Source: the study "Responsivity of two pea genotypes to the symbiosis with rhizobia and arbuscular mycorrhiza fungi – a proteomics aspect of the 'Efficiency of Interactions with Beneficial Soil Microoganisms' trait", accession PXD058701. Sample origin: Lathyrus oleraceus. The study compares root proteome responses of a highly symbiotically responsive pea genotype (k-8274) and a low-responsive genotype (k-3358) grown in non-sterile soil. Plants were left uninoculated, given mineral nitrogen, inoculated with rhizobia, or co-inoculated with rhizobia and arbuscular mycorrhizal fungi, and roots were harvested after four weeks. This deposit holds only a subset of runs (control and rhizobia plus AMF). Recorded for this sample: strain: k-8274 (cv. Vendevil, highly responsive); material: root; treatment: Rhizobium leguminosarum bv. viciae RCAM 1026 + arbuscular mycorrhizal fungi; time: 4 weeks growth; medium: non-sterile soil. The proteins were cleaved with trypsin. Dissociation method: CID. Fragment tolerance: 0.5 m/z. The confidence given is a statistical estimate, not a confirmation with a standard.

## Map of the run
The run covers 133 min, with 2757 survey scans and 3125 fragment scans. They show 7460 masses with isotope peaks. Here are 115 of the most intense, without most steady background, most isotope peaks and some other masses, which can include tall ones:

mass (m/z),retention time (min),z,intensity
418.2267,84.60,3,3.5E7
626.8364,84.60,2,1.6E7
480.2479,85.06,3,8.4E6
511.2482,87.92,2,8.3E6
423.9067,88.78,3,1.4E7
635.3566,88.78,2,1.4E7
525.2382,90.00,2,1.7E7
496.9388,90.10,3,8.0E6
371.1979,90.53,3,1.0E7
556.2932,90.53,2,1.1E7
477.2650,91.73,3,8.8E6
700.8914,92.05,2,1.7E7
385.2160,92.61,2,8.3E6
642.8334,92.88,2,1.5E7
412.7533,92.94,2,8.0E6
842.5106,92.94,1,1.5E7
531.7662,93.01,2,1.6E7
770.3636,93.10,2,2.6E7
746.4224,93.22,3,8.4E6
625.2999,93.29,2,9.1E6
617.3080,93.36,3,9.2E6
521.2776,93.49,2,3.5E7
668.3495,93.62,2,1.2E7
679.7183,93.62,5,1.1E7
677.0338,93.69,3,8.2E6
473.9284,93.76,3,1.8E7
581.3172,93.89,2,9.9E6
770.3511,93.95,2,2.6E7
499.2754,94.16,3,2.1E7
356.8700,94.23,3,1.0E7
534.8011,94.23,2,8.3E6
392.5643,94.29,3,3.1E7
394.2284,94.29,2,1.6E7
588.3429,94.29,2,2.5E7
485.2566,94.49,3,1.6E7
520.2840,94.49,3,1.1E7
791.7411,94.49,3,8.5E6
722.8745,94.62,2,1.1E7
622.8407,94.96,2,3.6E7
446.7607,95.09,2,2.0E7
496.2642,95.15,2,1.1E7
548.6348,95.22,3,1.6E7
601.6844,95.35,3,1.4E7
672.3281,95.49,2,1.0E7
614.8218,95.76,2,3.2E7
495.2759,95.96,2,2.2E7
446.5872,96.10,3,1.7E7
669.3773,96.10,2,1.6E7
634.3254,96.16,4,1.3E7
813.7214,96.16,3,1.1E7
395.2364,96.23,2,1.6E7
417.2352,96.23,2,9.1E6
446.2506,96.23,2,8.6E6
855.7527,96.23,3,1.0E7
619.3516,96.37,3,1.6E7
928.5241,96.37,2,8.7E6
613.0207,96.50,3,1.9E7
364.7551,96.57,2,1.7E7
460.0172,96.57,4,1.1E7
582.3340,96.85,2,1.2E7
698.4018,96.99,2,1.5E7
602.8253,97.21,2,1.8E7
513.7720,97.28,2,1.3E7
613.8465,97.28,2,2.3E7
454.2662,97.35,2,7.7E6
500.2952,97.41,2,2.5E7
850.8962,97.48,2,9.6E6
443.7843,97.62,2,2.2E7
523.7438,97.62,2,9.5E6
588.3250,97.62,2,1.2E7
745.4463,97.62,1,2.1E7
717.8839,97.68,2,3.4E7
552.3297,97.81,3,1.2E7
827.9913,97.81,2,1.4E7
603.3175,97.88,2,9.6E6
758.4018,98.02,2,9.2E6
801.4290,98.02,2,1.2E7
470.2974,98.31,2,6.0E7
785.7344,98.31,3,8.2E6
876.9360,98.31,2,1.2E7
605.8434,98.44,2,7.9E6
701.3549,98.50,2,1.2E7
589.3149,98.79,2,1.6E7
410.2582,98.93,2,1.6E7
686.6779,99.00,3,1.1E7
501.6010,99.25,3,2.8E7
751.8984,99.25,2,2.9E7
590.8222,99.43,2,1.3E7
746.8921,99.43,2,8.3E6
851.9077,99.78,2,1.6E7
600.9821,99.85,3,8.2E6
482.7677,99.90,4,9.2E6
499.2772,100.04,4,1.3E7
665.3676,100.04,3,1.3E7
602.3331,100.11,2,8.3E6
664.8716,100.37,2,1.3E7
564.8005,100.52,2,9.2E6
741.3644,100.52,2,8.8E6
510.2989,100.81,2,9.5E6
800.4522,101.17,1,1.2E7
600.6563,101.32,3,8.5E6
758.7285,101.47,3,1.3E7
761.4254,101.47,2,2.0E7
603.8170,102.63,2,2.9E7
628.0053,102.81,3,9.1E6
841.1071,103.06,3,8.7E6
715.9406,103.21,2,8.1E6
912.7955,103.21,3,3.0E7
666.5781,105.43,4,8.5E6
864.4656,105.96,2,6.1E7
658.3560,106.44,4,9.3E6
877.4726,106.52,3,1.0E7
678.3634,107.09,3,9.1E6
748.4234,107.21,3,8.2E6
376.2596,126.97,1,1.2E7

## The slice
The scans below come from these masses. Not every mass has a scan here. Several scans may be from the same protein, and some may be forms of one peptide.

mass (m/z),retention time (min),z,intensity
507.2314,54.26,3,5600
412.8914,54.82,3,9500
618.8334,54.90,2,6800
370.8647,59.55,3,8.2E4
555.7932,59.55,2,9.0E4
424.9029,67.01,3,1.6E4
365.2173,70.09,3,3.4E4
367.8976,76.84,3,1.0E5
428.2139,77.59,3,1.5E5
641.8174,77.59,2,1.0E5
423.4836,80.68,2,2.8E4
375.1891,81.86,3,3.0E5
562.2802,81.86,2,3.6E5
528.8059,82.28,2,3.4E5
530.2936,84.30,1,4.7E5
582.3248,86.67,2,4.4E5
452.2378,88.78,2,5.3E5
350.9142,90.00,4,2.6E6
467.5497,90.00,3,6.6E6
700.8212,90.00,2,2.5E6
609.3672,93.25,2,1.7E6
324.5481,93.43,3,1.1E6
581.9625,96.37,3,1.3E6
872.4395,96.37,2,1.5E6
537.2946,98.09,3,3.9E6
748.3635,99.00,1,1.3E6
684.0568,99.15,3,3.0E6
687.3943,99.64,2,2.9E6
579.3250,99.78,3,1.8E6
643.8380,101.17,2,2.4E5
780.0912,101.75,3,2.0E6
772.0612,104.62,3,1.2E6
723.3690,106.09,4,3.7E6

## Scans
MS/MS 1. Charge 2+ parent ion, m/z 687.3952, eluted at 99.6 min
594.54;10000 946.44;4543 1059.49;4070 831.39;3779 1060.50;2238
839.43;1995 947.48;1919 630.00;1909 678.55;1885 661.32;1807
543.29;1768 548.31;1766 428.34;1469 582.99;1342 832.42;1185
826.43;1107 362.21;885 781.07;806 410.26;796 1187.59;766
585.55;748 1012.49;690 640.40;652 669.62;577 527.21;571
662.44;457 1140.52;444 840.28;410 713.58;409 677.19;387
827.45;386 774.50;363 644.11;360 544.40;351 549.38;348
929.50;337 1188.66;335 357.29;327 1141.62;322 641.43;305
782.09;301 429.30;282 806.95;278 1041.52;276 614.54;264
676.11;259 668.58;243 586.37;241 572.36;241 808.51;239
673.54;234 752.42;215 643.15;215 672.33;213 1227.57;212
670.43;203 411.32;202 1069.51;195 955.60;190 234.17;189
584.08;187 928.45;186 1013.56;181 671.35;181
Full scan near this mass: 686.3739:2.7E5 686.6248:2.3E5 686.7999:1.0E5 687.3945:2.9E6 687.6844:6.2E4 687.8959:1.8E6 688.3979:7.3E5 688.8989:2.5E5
Potential peptides:
1. SVKLDGLLWGASK (high, 99%)
From: Translation elongation factor EF1B beta/delta subunit guanine nucleotide exchange domain-containing protein (KIW84_040318, A0A9D4X5T2)
Matched peaks:
y2 +SK 234.17
y4 +GA 362.21
y5 +W 548.31
y6 +L 661.32
y7 +L 774.50
y8 +G 831.39
y9 +D 946.44
y10 +L 1059.49
y11 +K 1187.59
y11++ 594.54
b4 428.34
b5 +D 543.29
b8 +GLL 826.43
b9 +W 1012.49
b10 +G 1069.51
b11 +A 1140.52
b12 +S 1227.57
y9-H2O 928.45
y9-NH3 929.50
b4-H2O 410.26
b8-H2O 808.51
a6 572.36
prec-H2O++ 678.55
b4 13C 429.30
b5 13C 544.40
y5 13C 549.38
y6 13C 662.44
b8 13C 827.45
y8 13C 832.42
y9 13C 947.48
b9 13C 1013.56
y10 13C 1060.50
b11 13C 1141.62
y11 13C 1188.66

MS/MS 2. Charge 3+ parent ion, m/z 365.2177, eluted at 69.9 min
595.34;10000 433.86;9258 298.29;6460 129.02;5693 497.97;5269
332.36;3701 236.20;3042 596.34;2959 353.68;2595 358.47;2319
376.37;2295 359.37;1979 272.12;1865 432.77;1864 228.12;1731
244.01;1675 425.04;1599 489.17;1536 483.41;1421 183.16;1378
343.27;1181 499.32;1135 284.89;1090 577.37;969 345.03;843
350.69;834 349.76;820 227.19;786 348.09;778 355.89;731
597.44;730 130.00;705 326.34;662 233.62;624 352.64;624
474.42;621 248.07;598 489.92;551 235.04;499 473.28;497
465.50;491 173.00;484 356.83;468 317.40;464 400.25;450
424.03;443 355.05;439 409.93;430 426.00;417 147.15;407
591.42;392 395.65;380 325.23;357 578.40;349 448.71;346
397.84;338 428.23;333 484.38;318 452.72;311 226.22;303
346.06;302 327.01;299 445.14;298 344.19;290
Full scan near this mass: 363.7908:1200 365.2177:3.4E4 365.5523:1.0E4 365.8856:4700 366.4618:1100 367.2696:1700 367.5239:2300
Potential peptides:
1. VKDGVPHLTK (high, 99%)
From: D-3-phosphoglycerate dehydrogenase (KIW84_065891, A0A9D4WGM7)
Matched peaks:
y1 +K 147.15
y2 +T 248.07
y5 +PHL 595.34
y5++ 298.29
y7++ +GV 376.37
y8++ +D 433.86
y9++ +K 497.97
y9+++ 332.36
b2 +VK 228.12
b4 +DG 400.25
b5 +V 499.32
y1-H2O 129.02
y5-H2O 577.37
b3-H2O 325.23
b3 or y3-H2O 343.27
y5-H2O 13C 578.40

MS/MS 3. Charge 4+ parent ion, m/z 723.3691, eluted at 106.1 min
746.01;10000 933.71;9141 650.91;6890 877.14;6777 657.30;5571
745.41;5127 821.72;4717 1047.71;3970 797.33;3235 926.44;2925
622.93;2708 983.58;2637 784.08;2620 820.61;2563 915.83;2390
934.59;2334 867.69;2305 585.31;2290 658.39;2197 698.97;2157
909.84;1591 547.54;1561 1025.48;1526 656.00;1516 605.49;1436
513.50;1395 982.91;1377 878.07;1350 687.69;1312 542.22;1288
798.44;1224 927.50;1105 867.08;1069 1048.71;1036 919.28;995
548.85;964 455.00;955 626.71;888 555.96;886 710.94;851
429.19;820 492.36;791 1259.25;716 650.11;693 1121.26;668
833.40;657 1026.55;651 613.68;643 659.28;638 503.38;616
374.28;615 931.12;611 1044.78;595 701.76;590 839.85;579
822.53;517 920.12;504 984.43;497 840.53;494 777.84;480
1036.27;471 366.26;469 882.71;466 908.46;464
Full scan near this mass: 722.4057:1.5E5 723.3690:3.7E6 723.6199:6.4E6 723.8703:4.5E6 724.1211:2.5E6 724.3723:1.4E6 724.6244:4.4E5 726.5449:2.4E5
Potential peptides:
1. SGFHIDPYHGDRAADLLVEFFEKVK (high, 99%)
From: Sucrose synthase (Sus1, Q9T0M9)
Matched peaks:
y3 +KVK 374.28
y4 +E 503.38
y6 +FF 797.33
y7 +E 926.44
y8 +V 1025.48
y8++ 513.50
y16++ 919.28
y19+++ +PYH 745.41
y21+++ +ID 821.72
b4 429.19
b5 +I 542.22
b6 +D 657.30
b11++ 613.68
b15++ 820.61
b16++ +L 877.14
b17++ +L 933.71
b17+++ 622.93
b18++ +V 982.91
b18+++ 656.00
b19++ +E 1047.71
b19+++ 698.97
b20++ +F 1121.26
b22++ +FE 1259.25
y7-H2O 908.46
b9-H2O 1036.27
y14+++ or b10++ 555.96
b6 13C 658.39
y6 13C 798.44
y7 13C 927.50
y8 13C 1026.55

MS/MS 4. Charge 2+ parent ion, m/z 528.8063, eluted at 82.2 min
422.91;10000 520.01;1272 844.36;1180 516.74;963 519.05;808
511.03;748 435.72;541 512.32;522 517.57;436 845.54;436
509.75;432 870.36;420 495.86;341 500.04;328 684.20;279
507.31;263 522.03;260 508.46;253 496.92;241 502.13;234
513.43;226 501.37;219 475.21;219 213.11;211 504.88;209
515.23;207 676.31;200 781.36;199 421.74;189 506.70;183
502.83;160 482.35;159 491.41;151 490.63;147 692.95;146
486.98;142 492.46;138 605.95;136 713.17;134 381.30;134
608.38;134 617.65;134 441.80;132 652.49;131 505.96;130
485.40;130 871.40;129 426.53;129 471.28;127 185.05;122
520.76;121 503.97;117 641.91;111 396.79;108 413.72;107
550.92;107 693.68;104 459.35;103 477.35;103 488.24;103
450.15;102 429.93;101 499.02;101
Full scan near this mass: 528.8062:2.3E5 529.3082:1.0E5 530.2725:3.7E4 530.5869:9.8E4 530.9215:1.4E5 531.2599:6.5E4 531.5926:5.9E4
Potential peptides: unknown

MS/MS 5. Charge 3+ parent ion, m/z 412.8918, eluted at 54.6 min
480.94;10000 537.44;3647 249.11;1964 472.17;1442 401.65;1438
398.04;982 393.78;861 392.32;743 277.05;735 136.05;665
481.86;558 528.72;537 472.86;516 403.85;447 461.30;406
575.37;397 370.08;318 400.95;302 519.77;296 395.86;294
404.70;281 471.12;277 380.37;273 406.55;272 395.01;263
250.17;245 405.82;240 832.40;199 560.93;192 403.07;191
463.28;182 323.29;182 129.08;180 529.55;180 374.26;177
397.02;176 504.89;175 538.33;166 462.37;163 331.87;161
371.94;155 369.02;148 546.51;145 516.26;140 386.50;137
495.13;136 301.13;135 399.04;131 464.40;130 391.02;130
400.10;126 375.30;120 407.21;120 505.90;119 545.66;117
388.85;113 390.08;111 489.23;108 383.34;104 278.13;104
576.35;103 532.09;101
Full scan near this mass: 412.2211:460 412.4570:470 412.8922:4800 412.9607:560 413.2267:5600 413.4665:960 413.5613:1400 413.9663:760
Potential peptides:
1. YLKEQNSNIK (high, 99%)
From: Cysteine synthase (KIW84_046431, A0A9D5AYL8)
Matched peaks:
y4 461.30
y5 +N 575.37
y8++ +KEQ 480.94
y9++ +L 537.44
b2 +YL 277.05
a2 249.11
y8-H2O++ or y8-NH3++ 472.17
y4 13C 462.37
y5 13C 576.35

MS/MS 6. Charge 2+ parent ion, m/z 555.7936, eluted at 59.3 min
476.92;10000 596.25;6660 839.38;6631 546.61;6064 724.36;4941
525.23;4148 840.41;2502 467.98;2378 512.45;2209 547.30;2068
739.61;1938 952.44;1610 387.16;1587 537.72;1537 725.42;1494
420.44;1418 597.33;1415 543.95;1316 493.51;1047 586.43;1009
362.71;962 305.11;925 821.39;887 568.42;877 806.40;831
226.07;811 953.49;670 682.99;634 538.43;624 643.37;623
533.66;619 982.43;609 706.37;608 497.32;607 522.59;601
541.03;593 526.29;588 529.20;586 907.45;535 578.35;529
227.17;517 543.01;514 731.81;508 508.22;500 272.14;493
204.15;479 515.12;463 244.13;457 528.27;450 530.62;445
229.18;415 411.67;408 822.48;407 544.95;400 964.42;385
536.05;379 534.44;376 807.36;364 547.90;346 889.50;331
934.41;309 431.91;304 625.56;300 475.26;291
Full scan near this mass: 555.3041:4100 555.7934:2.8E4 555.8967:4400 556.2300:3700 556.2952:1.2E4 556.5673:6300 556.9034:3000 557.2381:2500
Potential peptides:
1. SAIDKAGYTGK (high, 99%)
From: phosphopyruvate hydratase (KIW84_031434, A0A9D4XT24)
Matched peaks:
y2 +GK 204.15
y3 +T 305.11
y5 +GY 525.23
y6 +A 596.25
y7 +K 724.36
y7++ 362.71
y8 +D 839.38
y8++ 420.44
y9 +I 952.44
y9++ 476.92
y10++ +A 512.45
b3 +SAI 272.14
b4 +D 387.16
b6 +KA 586.43
b7 +G 643.37
b8 +Y 806.40
b9 +T 907.45
b10 +G 964.42
y5-NH3 508.22
y6-H2O 578.35
y7-H2O 706.37
y8-H2O 821.39
y9-H2O 934.41
b5-H2O 497.32
b9-H2O 889.50
a3 244.13
prec-H2O++ 546.61
y5 13C 526.29
y6 13C 597.33
y7 13C 725.42
b8 13C 807.36
y8-H2O 13C 822.48
y8 13C 840.41
y9 13C 953.49

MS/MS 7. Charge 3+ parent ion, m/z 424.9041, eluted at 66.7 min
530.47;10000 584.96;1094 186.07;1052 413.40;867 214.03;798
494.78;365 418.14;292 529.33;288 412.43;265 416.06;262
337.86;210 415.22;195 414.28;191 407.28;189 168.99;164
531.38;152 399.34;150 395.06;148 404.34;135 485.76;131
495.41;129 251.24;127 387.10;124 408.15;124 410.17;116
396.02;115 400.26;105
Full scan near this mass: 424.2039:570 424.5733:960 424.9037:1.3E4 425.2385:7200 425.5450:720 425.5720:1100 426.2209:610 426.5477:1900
Potential peptides:
1. NVAQADASIKAGK (medium, 70%)
From: D-3-phosphoglycerate dehydrogenase (KIW84_065891, A0A9D4WGM7), if the peptide is right
Matched peaks:
y7++ 337.86
y10++ +QAD 494.78
y11++ +A 530.47
b2 +NV 214.03
b4 +AQ 413.40
a2 or y2-H2O 186.07
b4 13C 414.28

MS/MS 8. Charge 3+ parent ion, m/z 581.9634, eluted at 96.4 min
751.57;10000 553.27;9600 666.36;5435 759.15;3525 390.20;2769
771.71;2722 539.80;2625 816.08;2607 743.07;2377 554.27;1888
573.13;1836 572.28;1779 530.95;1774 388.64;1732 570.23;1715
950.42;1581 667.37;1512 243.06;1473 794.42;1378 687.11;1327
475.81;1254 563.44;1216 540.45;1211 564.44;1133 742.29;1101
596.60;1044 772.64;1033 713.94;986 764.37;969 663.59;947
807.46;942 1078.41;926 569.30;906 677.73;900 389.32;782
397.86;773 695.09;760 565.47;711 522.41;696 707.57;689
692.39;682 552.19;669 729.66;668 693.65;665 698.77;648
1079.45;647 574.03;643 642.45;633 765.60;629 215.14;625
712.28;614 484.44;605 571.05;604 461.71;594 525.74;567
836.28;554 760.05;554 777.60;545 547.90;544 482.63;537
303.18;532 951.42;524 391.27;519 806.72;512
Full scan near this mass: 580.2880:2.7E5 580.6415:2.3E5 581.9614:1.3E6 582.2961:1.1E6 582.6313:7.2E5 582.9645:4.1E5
Potential peptides:
1. IEEKYTWQIYSQR (high, 99%)
From: Sucrose synthase (Sus1, Q9T0M9)
Matched peaks:
y2 +QR 303.18
y3 +S 390.20
y4 +Y 553.27
y5 +I 666.36
y6 +Q 794.42
y6++ 397.86
y10++ 687.11
y11++ +E 751.57
y12++ +E 816.08
b2 +IE 243.06
b6 764.37
b7 +W 950.42
b7++ 475.81
b8 +Q 1078.41
b8++ 539.80
b9++ +I 596.60
b10++ +Y 677.73
b8-H2O++ 530.95
a2 215.14
y3 13C 391.27
y4 13C 554.27
y5 13C 667.37
b7 13C 951.42
b8 13C 1079.45

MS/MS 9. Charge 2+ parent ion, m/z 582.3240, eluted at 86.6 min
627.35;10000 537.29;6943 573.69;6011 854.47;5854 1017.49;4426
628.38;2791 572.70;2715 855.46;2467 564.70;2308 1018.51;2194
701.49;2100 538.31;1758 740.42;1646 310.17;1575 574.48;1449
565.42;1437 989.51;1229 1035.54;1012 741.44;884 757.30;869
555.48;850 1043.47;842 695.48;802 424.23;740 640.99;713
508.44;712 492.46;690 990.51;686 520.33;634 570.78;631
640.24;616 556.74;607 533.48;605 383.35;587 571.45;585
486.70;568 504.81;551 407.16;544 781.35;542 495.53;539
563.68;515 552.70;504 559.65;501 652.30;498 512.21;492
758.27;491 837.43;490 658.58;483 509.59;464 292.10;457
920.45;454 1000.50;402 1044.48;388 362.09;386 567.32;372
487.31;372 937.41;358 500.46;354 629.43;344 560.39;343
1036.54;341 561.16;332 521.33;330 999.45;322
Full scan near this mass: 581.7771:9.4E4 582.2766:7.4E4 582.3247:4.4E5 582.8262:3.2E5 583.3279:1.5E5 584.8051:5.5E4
Potential peptides:
1. LIREDLNYK (high, 99%)
From: Sieve element occlusion (KIW84_063245, A0A9D4W9K0)
Matched peaks:
y2 +YK 310.17
y3 +N 424.23
y4 +L 537.29
y5 +D 652.30
y6 +E 781.35
y7 +R 937.41
b3 +LIR 383.35
b5 +ED 627.35
b6 +L 740.42
b7 +N 854.47
b8 +Y 1017.49
y3-NH3 407.16
y4-NH3 520.33
y7-NH3 920.45
b7-NH3 837.43
b8-H2O 999.45
b8-NH3 1000.50
a8 989.51
prec-H2O++ 573.69
y4 13C 538.31
b5 13C 628.38
b6 13C 741.44
b7 13C 855.46
b8 13C 1018.51

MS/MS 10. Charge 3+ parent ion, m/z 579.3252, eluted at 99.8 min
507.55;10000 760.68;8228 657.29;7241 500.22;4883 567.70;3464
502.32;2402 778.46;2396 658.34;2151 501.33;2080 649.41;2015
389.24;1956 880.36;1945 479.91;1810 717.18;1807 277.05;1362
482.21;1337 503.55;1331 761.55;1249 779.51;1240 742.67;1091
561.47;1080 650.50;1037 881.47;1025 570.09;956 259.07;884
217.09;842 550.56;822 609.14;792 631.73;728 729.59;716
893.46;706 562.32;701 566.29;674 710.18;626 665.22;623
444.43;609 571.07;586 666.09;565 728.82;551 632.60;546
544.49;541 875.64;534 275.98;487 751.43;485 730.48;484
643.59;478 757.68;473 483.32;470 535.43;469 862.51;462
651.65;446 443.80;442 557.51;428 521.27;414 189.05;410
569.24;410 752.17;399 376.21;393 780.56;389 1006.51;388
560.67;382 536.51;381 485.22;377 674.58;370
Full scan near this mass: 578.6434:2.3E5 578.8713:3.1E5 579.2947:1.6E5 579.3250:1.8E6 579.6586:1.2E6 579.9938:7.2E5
Potential peptides:
1. SESGLKKLDEFLLTR (high, 99%)
From: Translation elongation factor EF1B beta/delta subunit guanine nucleotide exchange domain-containing protein (KIW84_040318, A0A9D4X5T2)
Matched peaks:
y3 +LTR 389.24
y4 +L 502.32
y5 +F 649.41
y6 +E 778.46
y7 +D 893.46
y8 +L 1006.51
y9++ +K 567.70
y12++ +GLK 717.18
y13++ +S 760.68
y13+++ 507.55
y14+++ +E 550.56
b2 +SE 217.09
b9++ 479.91
b12++ +EFL 674.58
y2-NH3 259.07
a2 189.05
y5 13C 650.50
y6 13C 779.51

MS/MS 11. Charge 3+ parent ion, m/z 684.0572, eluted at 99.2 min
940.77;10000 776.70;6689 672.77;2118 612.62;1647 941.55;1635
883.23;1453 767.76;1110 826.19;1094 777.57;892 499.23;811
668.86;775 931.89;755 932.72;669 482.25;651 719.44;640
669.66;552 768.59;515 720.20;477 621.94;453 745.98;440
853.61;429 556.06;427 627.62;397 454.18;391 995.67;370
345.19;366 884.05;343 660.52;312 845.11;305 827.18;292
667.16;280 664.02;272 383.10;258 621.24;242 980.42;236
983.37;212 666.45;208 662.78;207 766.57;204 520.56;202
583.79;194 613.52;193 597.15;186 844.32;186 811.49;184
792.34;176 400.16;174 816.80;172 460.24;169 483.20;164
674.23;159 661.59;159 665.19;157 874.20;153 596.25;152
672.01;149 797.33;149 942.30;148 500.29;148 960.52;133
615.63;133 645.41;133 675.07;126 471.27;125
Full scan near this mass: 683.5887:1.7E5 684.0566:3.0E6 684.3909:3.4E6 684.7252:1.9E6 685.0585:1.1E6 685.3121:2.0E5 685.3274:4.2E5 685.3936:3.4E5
Potential peptides:
1. AVDNVNTIIAPALIGKDPTK (high, 99%)
From: phosphopyruvate hydratase (KIW84_031434, A0A9D4XT24)
Matched peaks:
y3 +PTK 345.19
y10++ 520.56
y11++ +A 556.06
y12++ +I 612.62
y13++ +I 668.86
y14++ +T 719.44
y15++ +N 776.70
y16++ +V 826.19
y17++ +N 883.23
y18++ +D 940.77
b5 499.23
b5-NH3 482.25
y15-H2O++ or y15-NH3++ 767.76
b5-NH3 13C 483.20
b5 13C 500.29

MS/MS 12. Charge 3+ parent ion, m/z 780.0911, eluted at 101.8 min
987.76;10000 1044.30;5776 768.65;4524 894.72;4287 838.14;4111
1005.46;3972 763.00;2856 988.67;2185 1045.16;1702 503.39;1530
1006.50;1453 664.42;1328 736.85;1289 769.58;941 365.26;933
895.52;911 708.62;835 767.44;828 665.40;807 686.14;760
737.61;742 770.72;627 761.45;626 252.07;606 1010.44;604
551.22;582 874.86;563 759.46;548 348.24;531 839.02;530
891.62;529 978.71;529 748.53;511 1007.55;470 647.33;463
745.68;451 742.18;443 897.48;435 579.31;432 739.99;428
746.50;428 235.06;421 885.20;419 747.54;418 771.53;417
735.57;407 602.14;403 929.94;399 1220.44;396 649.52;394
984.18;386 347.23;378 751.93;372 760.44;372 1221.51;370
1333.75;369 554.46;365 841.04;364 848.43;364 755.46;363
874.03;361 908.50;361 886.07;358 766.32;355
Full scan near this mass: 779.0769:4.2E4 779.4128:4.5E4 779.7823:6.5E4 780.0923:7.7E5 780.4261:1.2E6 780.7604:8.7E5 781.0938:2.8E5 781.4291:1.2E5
Potential peptides:
1. NHLWLTTGSPLIPLSEFREK (high, 99%)
From: UspA domain-containing protein (KIW84_075698, A0A9D4VW12)
Matched peaks:
y4 579.31
y7 +LSE 908.50
y8 +P 1005.46
y8++ 503.39
y13++ 736.85
y15++ +TT 838.14
y16++ +L 894.72
y17++ +W 987.76
y18++ +L 1044.30
b2 +NH 252.07
b3 +L 365.26
b4 +W 551.22
b5 +L 664.42
b9 1010.44
b10++ +P 554.46
b12 +LI 1333.75
b2-NH3 235.06
b3-H2O 347.23
b3-NH3 348.24
b5-NH3 647.33
b7-H2O 848.43
y12++ or y5 708.62
y8 13C 1006.50

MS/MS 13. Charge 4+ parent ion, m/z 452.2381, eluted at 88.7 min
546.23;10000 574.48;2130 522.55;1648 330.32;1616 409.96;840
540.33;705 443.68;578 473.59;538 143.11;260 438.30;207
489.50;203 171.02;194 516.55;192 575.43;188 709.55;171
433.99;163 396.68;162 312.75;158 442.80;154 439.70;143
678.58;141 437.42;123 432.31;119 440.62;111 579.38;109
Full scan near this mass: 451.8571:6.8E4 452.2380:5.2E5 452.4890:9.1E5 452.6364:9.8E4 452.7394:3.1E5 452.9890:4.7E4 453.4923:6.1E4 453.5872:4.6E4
Potential peptides:
1. GLAFTEKERDAHYLR (fairly high, 90%)
From: Malic enzyme (KIW84_070459, A0A9D4ZTM9)
Matched peaks:
y5++ 330.32
y11+++ 473.59
y12+++ +F 522.55
y13+++ +A 546.23
b10++ 574.48
a2 143.11

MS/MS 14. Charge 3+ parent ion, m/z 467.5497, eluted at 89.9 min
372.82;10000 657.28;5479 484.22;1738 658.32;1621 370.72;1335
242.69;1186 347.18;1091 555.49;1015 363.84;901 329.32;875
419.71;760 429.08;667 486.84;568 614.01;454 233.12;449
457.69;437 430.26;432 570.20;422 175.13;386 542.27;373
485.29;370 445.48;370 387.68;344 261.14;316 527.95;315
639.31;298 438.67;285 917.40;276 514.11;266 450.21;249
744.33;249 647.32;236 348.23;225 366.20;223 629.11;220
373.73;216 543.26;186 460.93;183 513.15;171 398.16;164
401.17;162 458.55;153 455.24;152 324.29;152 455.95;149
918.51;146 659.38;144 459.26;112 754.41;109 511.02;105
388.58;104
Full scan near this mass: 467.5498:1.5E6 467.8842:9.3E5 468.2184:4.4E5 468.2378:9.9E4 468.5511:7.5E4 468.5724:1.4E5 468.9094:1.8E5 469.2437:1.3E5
Compared with scan 3, the neutral mass is about 1489.82 Da lighter. Recurring here: scan 3's b4, b5 and b11++.
Potential peptides:
1. SGFHIDPYHGDR (high, 99%)
From: Sucrose synthase (Sus1, Q9T0M9)
Matched peaks:
y1 +R 175.13
y3 +GD 347.18
y4 +H 484.22
y4++ 242.69
y5 +Y 647.32
y6 +P 744.33
y6++ 372.82
y8++ +ID 486.84
y9++ +H 555.49
y9+++ 370.72
b4 429.08
b5 +I 542.27
b6++ +D 329.32
b8 +PY 917.40
b9++ +H 527.95
b11++ +GD 614.01
y6-H2O++ 363.84
b6-H2O 639.31
b8-H2O++ 450.21
b6 or y11++ 657.28
y4 13C 485.29
b8 13C 918.51

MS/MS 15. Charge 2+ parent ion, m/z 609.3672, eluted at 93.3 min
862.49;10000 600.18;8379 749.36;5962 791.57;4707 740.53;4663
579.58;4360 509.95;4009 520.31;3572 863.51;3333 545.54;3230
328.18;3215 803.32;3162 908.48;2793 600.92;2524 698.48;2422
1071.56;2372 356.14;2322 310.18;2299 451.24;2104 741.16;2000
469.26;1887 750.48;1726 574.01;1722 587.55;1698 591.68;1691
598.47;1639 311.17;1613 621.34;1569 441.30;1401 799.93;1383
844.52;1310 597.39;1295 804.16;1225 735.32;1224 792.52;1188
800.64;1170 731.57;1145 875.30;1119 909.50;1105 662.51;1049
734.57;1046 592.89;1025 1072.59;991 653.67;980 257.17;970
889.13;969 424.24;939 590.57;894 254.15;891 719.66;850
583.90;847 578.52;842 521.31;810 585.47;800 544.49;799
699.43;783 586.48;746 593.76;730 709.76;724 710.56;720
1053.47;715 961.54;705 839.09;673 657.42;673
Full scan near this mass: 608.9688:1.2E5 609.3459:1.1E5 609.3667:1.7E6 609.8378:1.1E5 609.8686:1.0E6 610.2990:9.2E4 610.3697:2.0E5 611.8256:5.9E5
Potential peptides:
1. AGAGVLKTPLYK (high, 99%)
From: phosphopyruvate hydratase (KIW84_031434, A0A9D4XT24)
Matched peaks:
y2 +YK 310.18
y4 +PL 520.31
y5 +T 621.34
y6 +K 749.36
y7 +L 862.49
y8 +V 961.54
y9++ +G 509.95
y10++ +A 545.54
y11++ +G 574.01
b4 257.17
b5 +V 356.14
b6 +L 469.26
b7 +K 597.39
b8 +T 698.48
b10 +PL 908.48
b11 +Y 1071.56
y7-H2O 844.52
b6-H2O 451.24
b11-H2O 1053.47
a5 328.18
prec-H2O++ 600.18
y4 13C 521.31
b8 13C 699.43
y6 13C 750.48
y7 13C 863.51
b10 13C 909.50

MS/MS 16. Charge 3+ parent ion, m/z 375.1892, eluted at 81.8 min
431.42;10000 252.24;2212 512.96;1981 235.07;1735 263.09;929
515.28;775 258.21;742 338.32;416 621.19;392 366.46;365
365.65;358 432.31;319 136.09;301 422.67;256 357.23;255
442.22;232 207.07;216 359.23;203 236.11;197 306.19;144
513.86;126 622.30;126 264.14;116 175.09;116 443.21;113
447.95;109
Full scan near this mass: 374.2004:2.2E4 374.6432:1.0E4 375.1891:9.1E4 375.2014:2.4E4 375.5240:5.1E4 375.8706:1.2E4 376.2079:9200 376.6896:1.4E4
Potential peptides:
1. VYWGDAREK (fairly high, 95%)
From: UspA domain-containing protein (KIW84_075698, A0A9D4VW12)
Matched peaks:
y4++ 252.24
y7++ +WGD 431.42
y8++ +Y 512.96
b2 +VY 263.09
b5 +WGD 621.19
y2-H2O 258.21
a2 235.07
imm(Y) 136.09
b5 13C 622.30

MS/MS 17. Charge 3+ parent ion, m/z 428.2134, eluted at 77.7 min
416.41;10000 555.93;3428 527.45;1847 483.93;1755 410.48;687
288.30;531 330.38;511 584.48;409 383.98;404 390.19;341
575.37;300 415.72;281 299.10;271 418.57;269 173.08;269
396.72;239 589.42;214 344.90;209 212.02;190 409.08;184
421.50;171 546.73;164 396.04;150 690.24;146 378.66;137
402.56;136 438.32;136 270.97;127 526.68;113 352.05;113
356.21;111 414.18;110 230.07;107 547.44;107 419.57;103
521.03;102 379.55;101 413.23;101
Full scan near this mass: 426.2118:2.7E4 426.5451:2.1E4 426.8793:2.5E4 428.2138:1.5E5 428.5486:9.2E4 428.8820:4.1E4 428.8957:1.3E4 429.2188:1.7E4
Potential peptides:
1. DGGSDYLGKGVSK (high, 99%)
From: phosphopyruvate hydratase (KIW84_031434, A0A9D4XT24)
Matched peaks:
y4 390.19
y6 +GK 575.37
y6++ 288.30
y7++ +L 344.90
y9++ +DY 483.93
y10++ +S 527.45
y11++ +G 555.93
y12++ +G 584.48
b2 +DG 173.08
b4-H2O 299.10

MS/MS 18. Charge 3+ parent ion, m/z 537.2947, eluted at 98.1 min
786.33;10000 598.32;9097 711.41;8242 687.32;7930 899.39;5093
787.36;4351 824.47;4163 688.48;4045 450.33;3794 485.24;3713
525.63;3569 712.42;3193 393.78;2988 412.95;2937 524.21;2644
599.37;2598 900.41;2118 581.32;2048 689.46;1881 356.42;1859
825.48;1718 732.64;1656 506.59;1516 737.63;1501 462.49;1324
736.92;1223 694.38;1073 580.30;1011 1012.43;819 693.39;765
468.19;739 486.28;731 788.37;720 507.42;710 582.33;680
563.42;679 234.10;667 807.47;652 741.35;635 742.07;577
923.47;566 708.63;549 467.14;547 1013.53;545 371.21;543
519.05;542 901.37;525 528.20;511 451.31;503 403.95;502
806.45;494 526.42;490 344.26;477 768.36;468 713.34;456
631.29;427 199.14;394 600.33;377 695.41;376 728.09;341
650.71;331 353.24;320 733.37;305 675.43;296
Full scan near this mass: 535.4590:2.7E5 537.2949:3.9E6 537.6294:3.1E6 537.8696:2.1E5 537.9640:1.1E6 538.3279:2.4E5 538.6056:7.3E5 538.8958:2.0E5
Potential peptides:
1. HGDTLYVILINHSK (high, 99%)
From: UspA domain-containing protein (KIW84_075698, A0A9D4VW12)
Matched peaks:
y2 +SK 234.10
y3 +H 371.21
y4 +N 485.24
y5 +I 598.32
y6 +L 711.41
y6++ 356.42
y7 +I 824.47
y7++ 412.95
y8 +V 923.47
y8++ 462.49
y12++ 708.63
y13++ +G 736.92
b5 524.21
b6 +Y 687.32
b6++ 344.26
b7 +V 786.33
b7++ 393.78
b8 +I 899.39
b8++ 450.33
b9 +L 1012.43
b9++ 506.59
b10++ +I 563.42
b13++ +NHS 732.64
y3-H2O 353.24
y4-NH3 468.19
y5-H2O 580.30
y5-NH3 581.32
y6-H2O 693.39
y6-NH3 694.38
y7-H2O 806.45
y7-NH3 807.47
b7-H2O 768.36
y4 13C 486.28
y5-NH3 13C 582.33
y5 13C 599.37
b6 13C 688.48
y6-NH3 13C 695.41
y6 13C 712.42
b7 13C 787.36
y7 13C 825.48
b8 13C 900.41
b9 13C 1013.53

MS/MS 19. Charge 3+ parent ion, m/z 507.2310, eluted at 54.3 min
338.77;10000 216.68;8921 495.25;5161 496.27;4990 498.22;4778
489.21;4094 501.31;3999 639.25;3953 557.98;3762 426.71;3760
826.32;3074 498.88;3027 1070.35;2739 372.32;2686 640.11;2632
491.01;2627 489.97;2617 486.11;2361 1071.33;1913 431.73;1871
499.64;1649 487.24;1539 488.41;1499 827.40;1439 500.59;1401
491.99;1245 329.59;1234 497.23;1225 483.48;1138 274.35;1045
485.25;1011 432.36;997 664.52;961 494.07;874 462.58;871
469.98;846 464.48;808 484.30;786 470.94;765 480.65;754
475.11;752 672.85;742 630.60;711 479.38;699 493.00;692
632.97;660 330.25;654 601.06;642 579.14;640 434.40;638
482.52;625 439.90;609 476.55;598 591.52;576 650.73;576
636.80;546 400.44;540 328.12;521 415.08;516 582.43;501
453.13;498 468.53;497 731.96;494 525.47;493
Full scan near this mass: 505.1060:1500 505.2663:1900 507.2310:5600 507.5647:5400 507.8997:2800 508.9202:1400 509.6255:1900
Potential peptides:
1. EIYHDADEDTRR (high, 98%)
From: Protein SGT1 homolog (KIW84_012833, A0A9D5BIS1)
Matched peaks:
y3 +TRR 432.36
y3++ 216.68
y4++ +D 274.35
y5++ +E 338.77
y7++ +AD 431.73
y8++ +D 489.21
y9++ +H 557.98
y9+++ 372.32
y10++ +Y 639.25
y10+++ 426.71
y11+++ +I 464.48
b5++ 329.59
b9-H2O 1070.35
b11-H2O++ 664.52
prec-H2O+++ 501.31
b9-H2O 13C 1071.33

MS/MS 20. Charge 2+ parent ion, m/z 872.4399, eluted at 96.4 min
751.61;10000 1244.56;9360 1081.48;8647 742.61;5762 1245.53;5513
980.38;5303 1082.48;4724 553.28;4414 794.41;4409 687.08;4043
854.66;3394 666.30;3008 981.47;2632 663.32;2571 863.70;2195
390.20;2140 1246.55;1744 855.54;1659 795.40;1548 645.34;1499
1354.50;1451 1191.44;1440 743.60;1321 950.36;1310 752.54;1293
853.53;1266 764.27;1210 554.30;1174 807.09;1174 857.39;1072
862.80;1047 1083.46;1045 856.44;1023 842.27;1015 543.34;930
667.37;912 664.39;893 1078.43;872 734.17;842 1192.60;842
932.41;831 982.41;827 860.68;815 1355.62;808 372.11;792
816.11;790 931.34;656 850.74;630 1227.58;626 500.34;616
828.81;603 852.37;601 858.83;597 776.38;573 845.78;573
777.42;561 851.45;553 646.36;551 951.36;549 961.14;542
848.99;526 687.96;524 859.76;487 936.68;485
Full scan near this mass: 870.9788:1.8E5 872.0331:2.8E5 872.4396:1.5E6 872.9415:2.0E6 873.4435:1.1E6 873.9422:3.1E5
Same neutral mass as scan 8, in a different charge state and at about the same time. The peaks in common include scan 8's b8, y3, y4, y5, y6, y10++, y11++ and y12++.
Potential peptides:
1. IEEKYTWQIYSQR (high, 99%)
From: Sucrose synthase (Sus1, Q9T0M9)
Matched peaks:
y3 +SQR 390.20
y4 +Y 553.28
y5 +I 666.30
y6 +Q 794.41
y7 +W 980.38
y8 +T 1081.48
y9 +Y 1244.56
y10++ +K 687.08
y11++ +E 751.61
y12++ +E 816.11
b4 500.34
b5 +Y 663.32
b6 +T 764.27
b7 +W 950.36
b8 +Q 1078.43
b9 +I 1191.44
y6-H2O 776.38
y9-NH3 1227.58
b5-H2O 645.34
b7-H2O 932.41
prec-H2O++ 863.70
y4 13C 554.30
b5 13C 664.39
y5 13C 667.37
y6 13C 795.40
b7 13C 951.36
y7 13C 981.47
y8 13C 1082.48
b9 13C 1192.60
y9 13C 1245.53

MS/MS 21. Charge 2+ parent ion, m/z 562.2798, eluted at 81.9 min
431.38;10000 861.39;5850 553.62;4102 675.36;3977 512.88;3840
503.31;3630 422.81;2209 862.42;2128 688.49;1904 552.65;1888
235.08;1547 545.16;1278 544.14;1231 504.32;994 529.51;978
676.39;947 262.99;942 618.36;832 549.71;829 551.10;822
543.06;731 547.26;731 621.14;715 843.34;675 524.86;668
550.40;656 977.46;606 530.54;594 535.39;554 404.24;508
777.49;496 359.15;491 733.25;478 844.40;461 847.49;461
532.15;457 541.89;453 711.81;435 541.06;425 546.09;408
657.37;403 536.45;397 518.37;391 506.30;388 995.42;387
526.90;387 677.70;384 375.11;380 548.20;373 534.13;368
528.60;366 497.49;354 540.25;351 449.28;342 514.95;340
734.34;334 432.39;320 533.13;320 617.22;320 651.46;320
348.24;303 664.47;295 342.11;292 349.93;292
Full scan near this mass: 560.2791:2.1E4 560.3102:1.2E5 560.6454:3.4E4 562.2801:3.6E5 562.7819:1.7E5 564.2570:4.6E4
The same neutral mass as scan 16, in a different charge state and at about the same time. The peaks in common include scan 16's b2, y7++ and y8++.
Potential peptides:
1. VYWGDAREK (high, 98%)
From: UspA domain-containing protein (KIW84_075698, A0A9D4VW12)
Matched peaks:
y4 503.31
y5 +D 618.36
y6 +G 675.36
y7 +W 861.39
y7++ 431.38
y8++ +Y 512.88
b2 +VY 262.99
b3 +W 449.28
b4 +G 506.30
b8 977.46
y6-H2O 657.37
y7-H2O 843.34
a2 235.08
prec-H2O++ 553.62
y4 13C 504.32
y6 13C 676.39
y7 13C 862.42

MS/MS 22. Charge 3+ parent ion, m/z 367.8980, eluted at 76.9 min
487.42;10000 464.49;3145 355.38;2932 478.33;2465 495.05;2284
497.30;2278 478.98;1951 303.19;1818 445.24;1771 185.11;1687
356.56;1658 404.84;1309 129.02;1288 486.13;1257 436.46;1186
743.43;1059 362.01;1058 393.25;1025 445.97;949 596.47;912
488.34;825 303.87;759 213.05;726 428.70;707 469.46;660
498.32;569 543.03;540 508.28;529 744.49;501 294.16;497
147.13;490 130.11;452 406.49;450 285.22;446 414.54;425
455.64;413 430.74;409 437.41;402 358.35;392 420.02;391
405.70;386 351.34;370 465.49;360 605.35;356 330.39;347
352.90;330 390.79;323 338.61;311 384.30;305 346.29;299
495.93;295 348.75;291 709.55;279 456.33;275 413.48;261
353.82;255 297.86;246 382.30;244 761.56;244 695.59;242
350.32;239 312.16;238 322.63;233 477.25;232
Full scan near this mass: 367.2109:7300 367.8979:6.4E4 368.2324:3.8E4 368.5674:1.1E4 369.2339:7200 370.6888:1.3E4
Potential peptides:
1. LVRKPDVFK (high, 99%)
From: Formamidase (KIW84_042526, A0A9D4XB55)
Matched peaks:
y1 +K 147.13
y2 +F 294.16
y3 +V 393.25
y4 +D 508.28
y5 +P 605.35
y5++ 303.19
y7++ +RK 445.24
y8++ +V 495.05
b2 +LV 213.05
b4 +RK 497.30
b6++ +PD 355.38
b7++ +V 404.84
b8++ +F 478.33
y1-H2O 129.02
y7-H2O++ 436.46
a2 or b3++ 185.11
prec-H2O+++ 362.01
b4 13C 498.32

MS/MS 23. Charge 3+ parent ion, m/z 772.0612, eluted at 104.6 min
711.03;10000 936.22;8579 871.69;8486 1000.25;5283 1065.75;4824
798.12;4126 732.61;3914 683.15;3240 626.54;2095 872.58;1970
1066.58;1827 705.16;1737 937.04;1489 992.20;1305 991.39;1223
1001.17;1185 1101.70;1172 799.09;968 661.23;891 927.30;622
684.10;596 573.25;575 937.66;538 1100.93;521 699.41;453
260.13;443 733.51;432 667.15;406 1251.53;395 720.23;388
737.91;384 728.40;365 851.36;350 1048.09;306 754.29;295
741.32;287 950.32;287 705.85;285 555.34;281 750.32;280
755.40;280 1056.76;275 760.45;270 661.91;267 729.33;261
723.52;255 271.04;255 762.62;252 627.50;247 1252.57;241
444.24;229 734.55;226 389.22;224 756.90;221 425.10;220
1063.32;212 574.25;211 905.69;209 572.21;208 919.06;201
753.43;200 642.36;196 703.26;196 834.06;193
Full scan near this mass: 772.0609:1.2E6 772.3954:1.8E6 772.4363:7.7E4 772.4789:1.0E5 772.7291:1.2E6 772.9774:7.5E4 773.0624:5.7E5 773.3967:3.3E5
Potential peptides:
1. LAMQEFMVLPVGASSFKEAMK (high, 99%)
From: phosphopyruvate hydratase (KIW84_031434, A0A9D4XT24)
Matched peaks:
y6 753.43
y12 1251.53
y12++ 626.54
y13++ +L 683.15
y14++ +V 732.61
y15++ +M 798.12
y16++ +F 871.69
y17++ +E 936.22
y18++ +Q 1000.25
y19++ +M 1065.75
y19+++ 711.03
b4 444.24
b5 +E 573.25
b6 +F 720.23
b7 +M 851.36
b8 +V 950.32
b14++ 737.91
b17++ +SFK 919.06
y2-H2O 260.13
y18-H2O+++ 661.23
b5-H2O 555.34
y19-NH3+++ or y19-H2O+++ 705.16
y18-H2O++ or y18-NH3++ 991.39
b5 13C 574.25
y12 13C 1252.57

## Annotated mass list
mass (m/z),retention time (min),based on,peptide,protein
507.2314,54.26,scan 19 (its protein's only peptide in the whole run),EIYHDADEDTRR,Protein SGT1 homolog (A0A9D5BIS1) (rests on one peptide)
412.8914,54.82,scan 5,YLKEQNSNIK,Cysteine synthase (A0A9D5AYL8)
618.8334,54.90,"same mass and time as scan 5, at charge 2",YLKEQNSNIK,Cysteine synthase (A0A9D5AYL8)
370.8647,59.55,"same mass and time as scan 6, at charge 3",SAIDKAGYTGK,phosphopyruvate hydratase (A0A9D4XT24)
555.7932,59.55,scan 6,SAIDKAGYTGK,phosphopyruvate hydratase (A0A9D4XT24)
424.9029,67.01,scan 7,NVAQADASIKAGK (uncertain),"D-3-phosphoglycerate dehydrogenase (A0A9D4WGM7), if the peptide is right"
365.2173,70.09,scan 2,VKDGVPHLTK,D-3-phosphoglycerate dehydrogenase (A0A9D4WGM7)
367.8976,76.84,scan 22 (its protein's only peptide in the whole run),LVRKPDVFK,Formamidase (A0A9D4XB55) (rests on one peptide)
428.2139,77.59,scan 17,DGGSDYLGKGVSK,phosphopyruvate hydratase (A0A9D4XT24)
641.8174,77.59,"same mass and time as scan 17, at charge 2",DGGSDYLGKGVSK,phosphopyruvate hydratase (A0A9D4XT24)
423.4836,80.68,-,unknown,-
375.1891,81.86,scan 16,VYWGDAREK,UspA domain-containing protein (A0A9D4VW12)
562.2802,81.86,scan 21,VYWGDAREK,UspA domain-containing protein (A0A9D4VW12)
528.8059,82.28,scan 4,unknown,-
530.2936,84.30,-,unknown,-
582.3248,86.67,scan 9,LIREDLNYK,Sieve element occlusion (A0A9D4W9K0)
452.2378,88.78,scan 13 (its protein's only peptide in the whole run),GLAFTEKERDAHYLR,Malic enzyme (A0A9D4ZTM9) (rests on one peptide)
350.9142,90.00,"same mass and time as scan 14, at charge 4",SGFHIDPYHGDR,Sus1
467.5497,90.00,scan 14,SGFHIDPYHGDR,Sus1
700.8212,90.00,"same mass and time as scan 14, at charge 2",SGFHIDPYHGDR,Sus1
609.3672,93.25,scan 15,AGAGVLKTPLYK,phosphopyruvate hydratase (A0A9D4XT24)
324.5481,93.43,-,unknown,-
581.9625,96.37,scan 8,IEEKYTWQIYSQR,Sus1
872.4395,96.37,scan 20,IEEKYTWQIYSQR,Sus1
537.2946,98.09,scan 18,HGDTLYVILINHSK,UspA domain-containing protein (A0A9D4VW12)
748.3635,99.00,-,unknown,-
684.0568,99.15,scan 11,AVDNVNTIIAPALIGKDPTK,phosphopyruvate hydratase (A0A9D4XT24)
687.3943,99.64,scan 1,SVKLDGLLWGASK,Translation elongation factor EF1B beta/delta subunit guanine nucleotide exchange domain-containing protein (A0A9D4X5T2)
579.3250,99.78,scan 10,SESGLKKLDEFLLTR,Translation elongation factor EF1B beta/delta subunit guanine nucleotide exchange domain-containing protein (A0A9D4X5T2)
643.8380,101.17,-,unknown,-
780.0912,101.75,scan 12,NHLWLTTGSPLIPLSEFREK,UspA domain-containing protein (A0A9D4VW12)
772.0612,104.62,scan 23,LAMQEFMVLPVGASSFKEAMK,phosphopyruvate hydratase (A0A9D4XT24)
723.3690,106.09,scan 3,SGFHIDPYHGDRAADLLVEFFEKVK,Sus1

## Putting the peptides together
- Scans 1 and 10: 2 peptides of Translation elongation factor EF1B beta/delta subunit guanine nucleotide exchange domain-containing protein (KIW84_040318, A0A9D4X5T2). These scans cover residues 10-24 and 167-179 of its 233 residues.
- Scans 3, 8, 14 and 20: 3 peptides of Sucrose synthase (Sus1, Q9T0M9). These scans cover residues 706-730 and 747-759 of its 806 residues.
- Scans 6, 11, 15, 17 and 23: 5 peptides of phosphopyruvate hydratase (KIW84_031434, A0A9D4XT24). These scans cover residues 53-85, 126-137, 168-188 and 234-244 of its 444 residues.
- Scans 12, 16, 18 and 21: 3 peptides of UspA domain-containing protein (KIW84_075698, A0A9D4VW12). These scans cover residues 31-44, 50-69 and 102-110 of its 158 residues.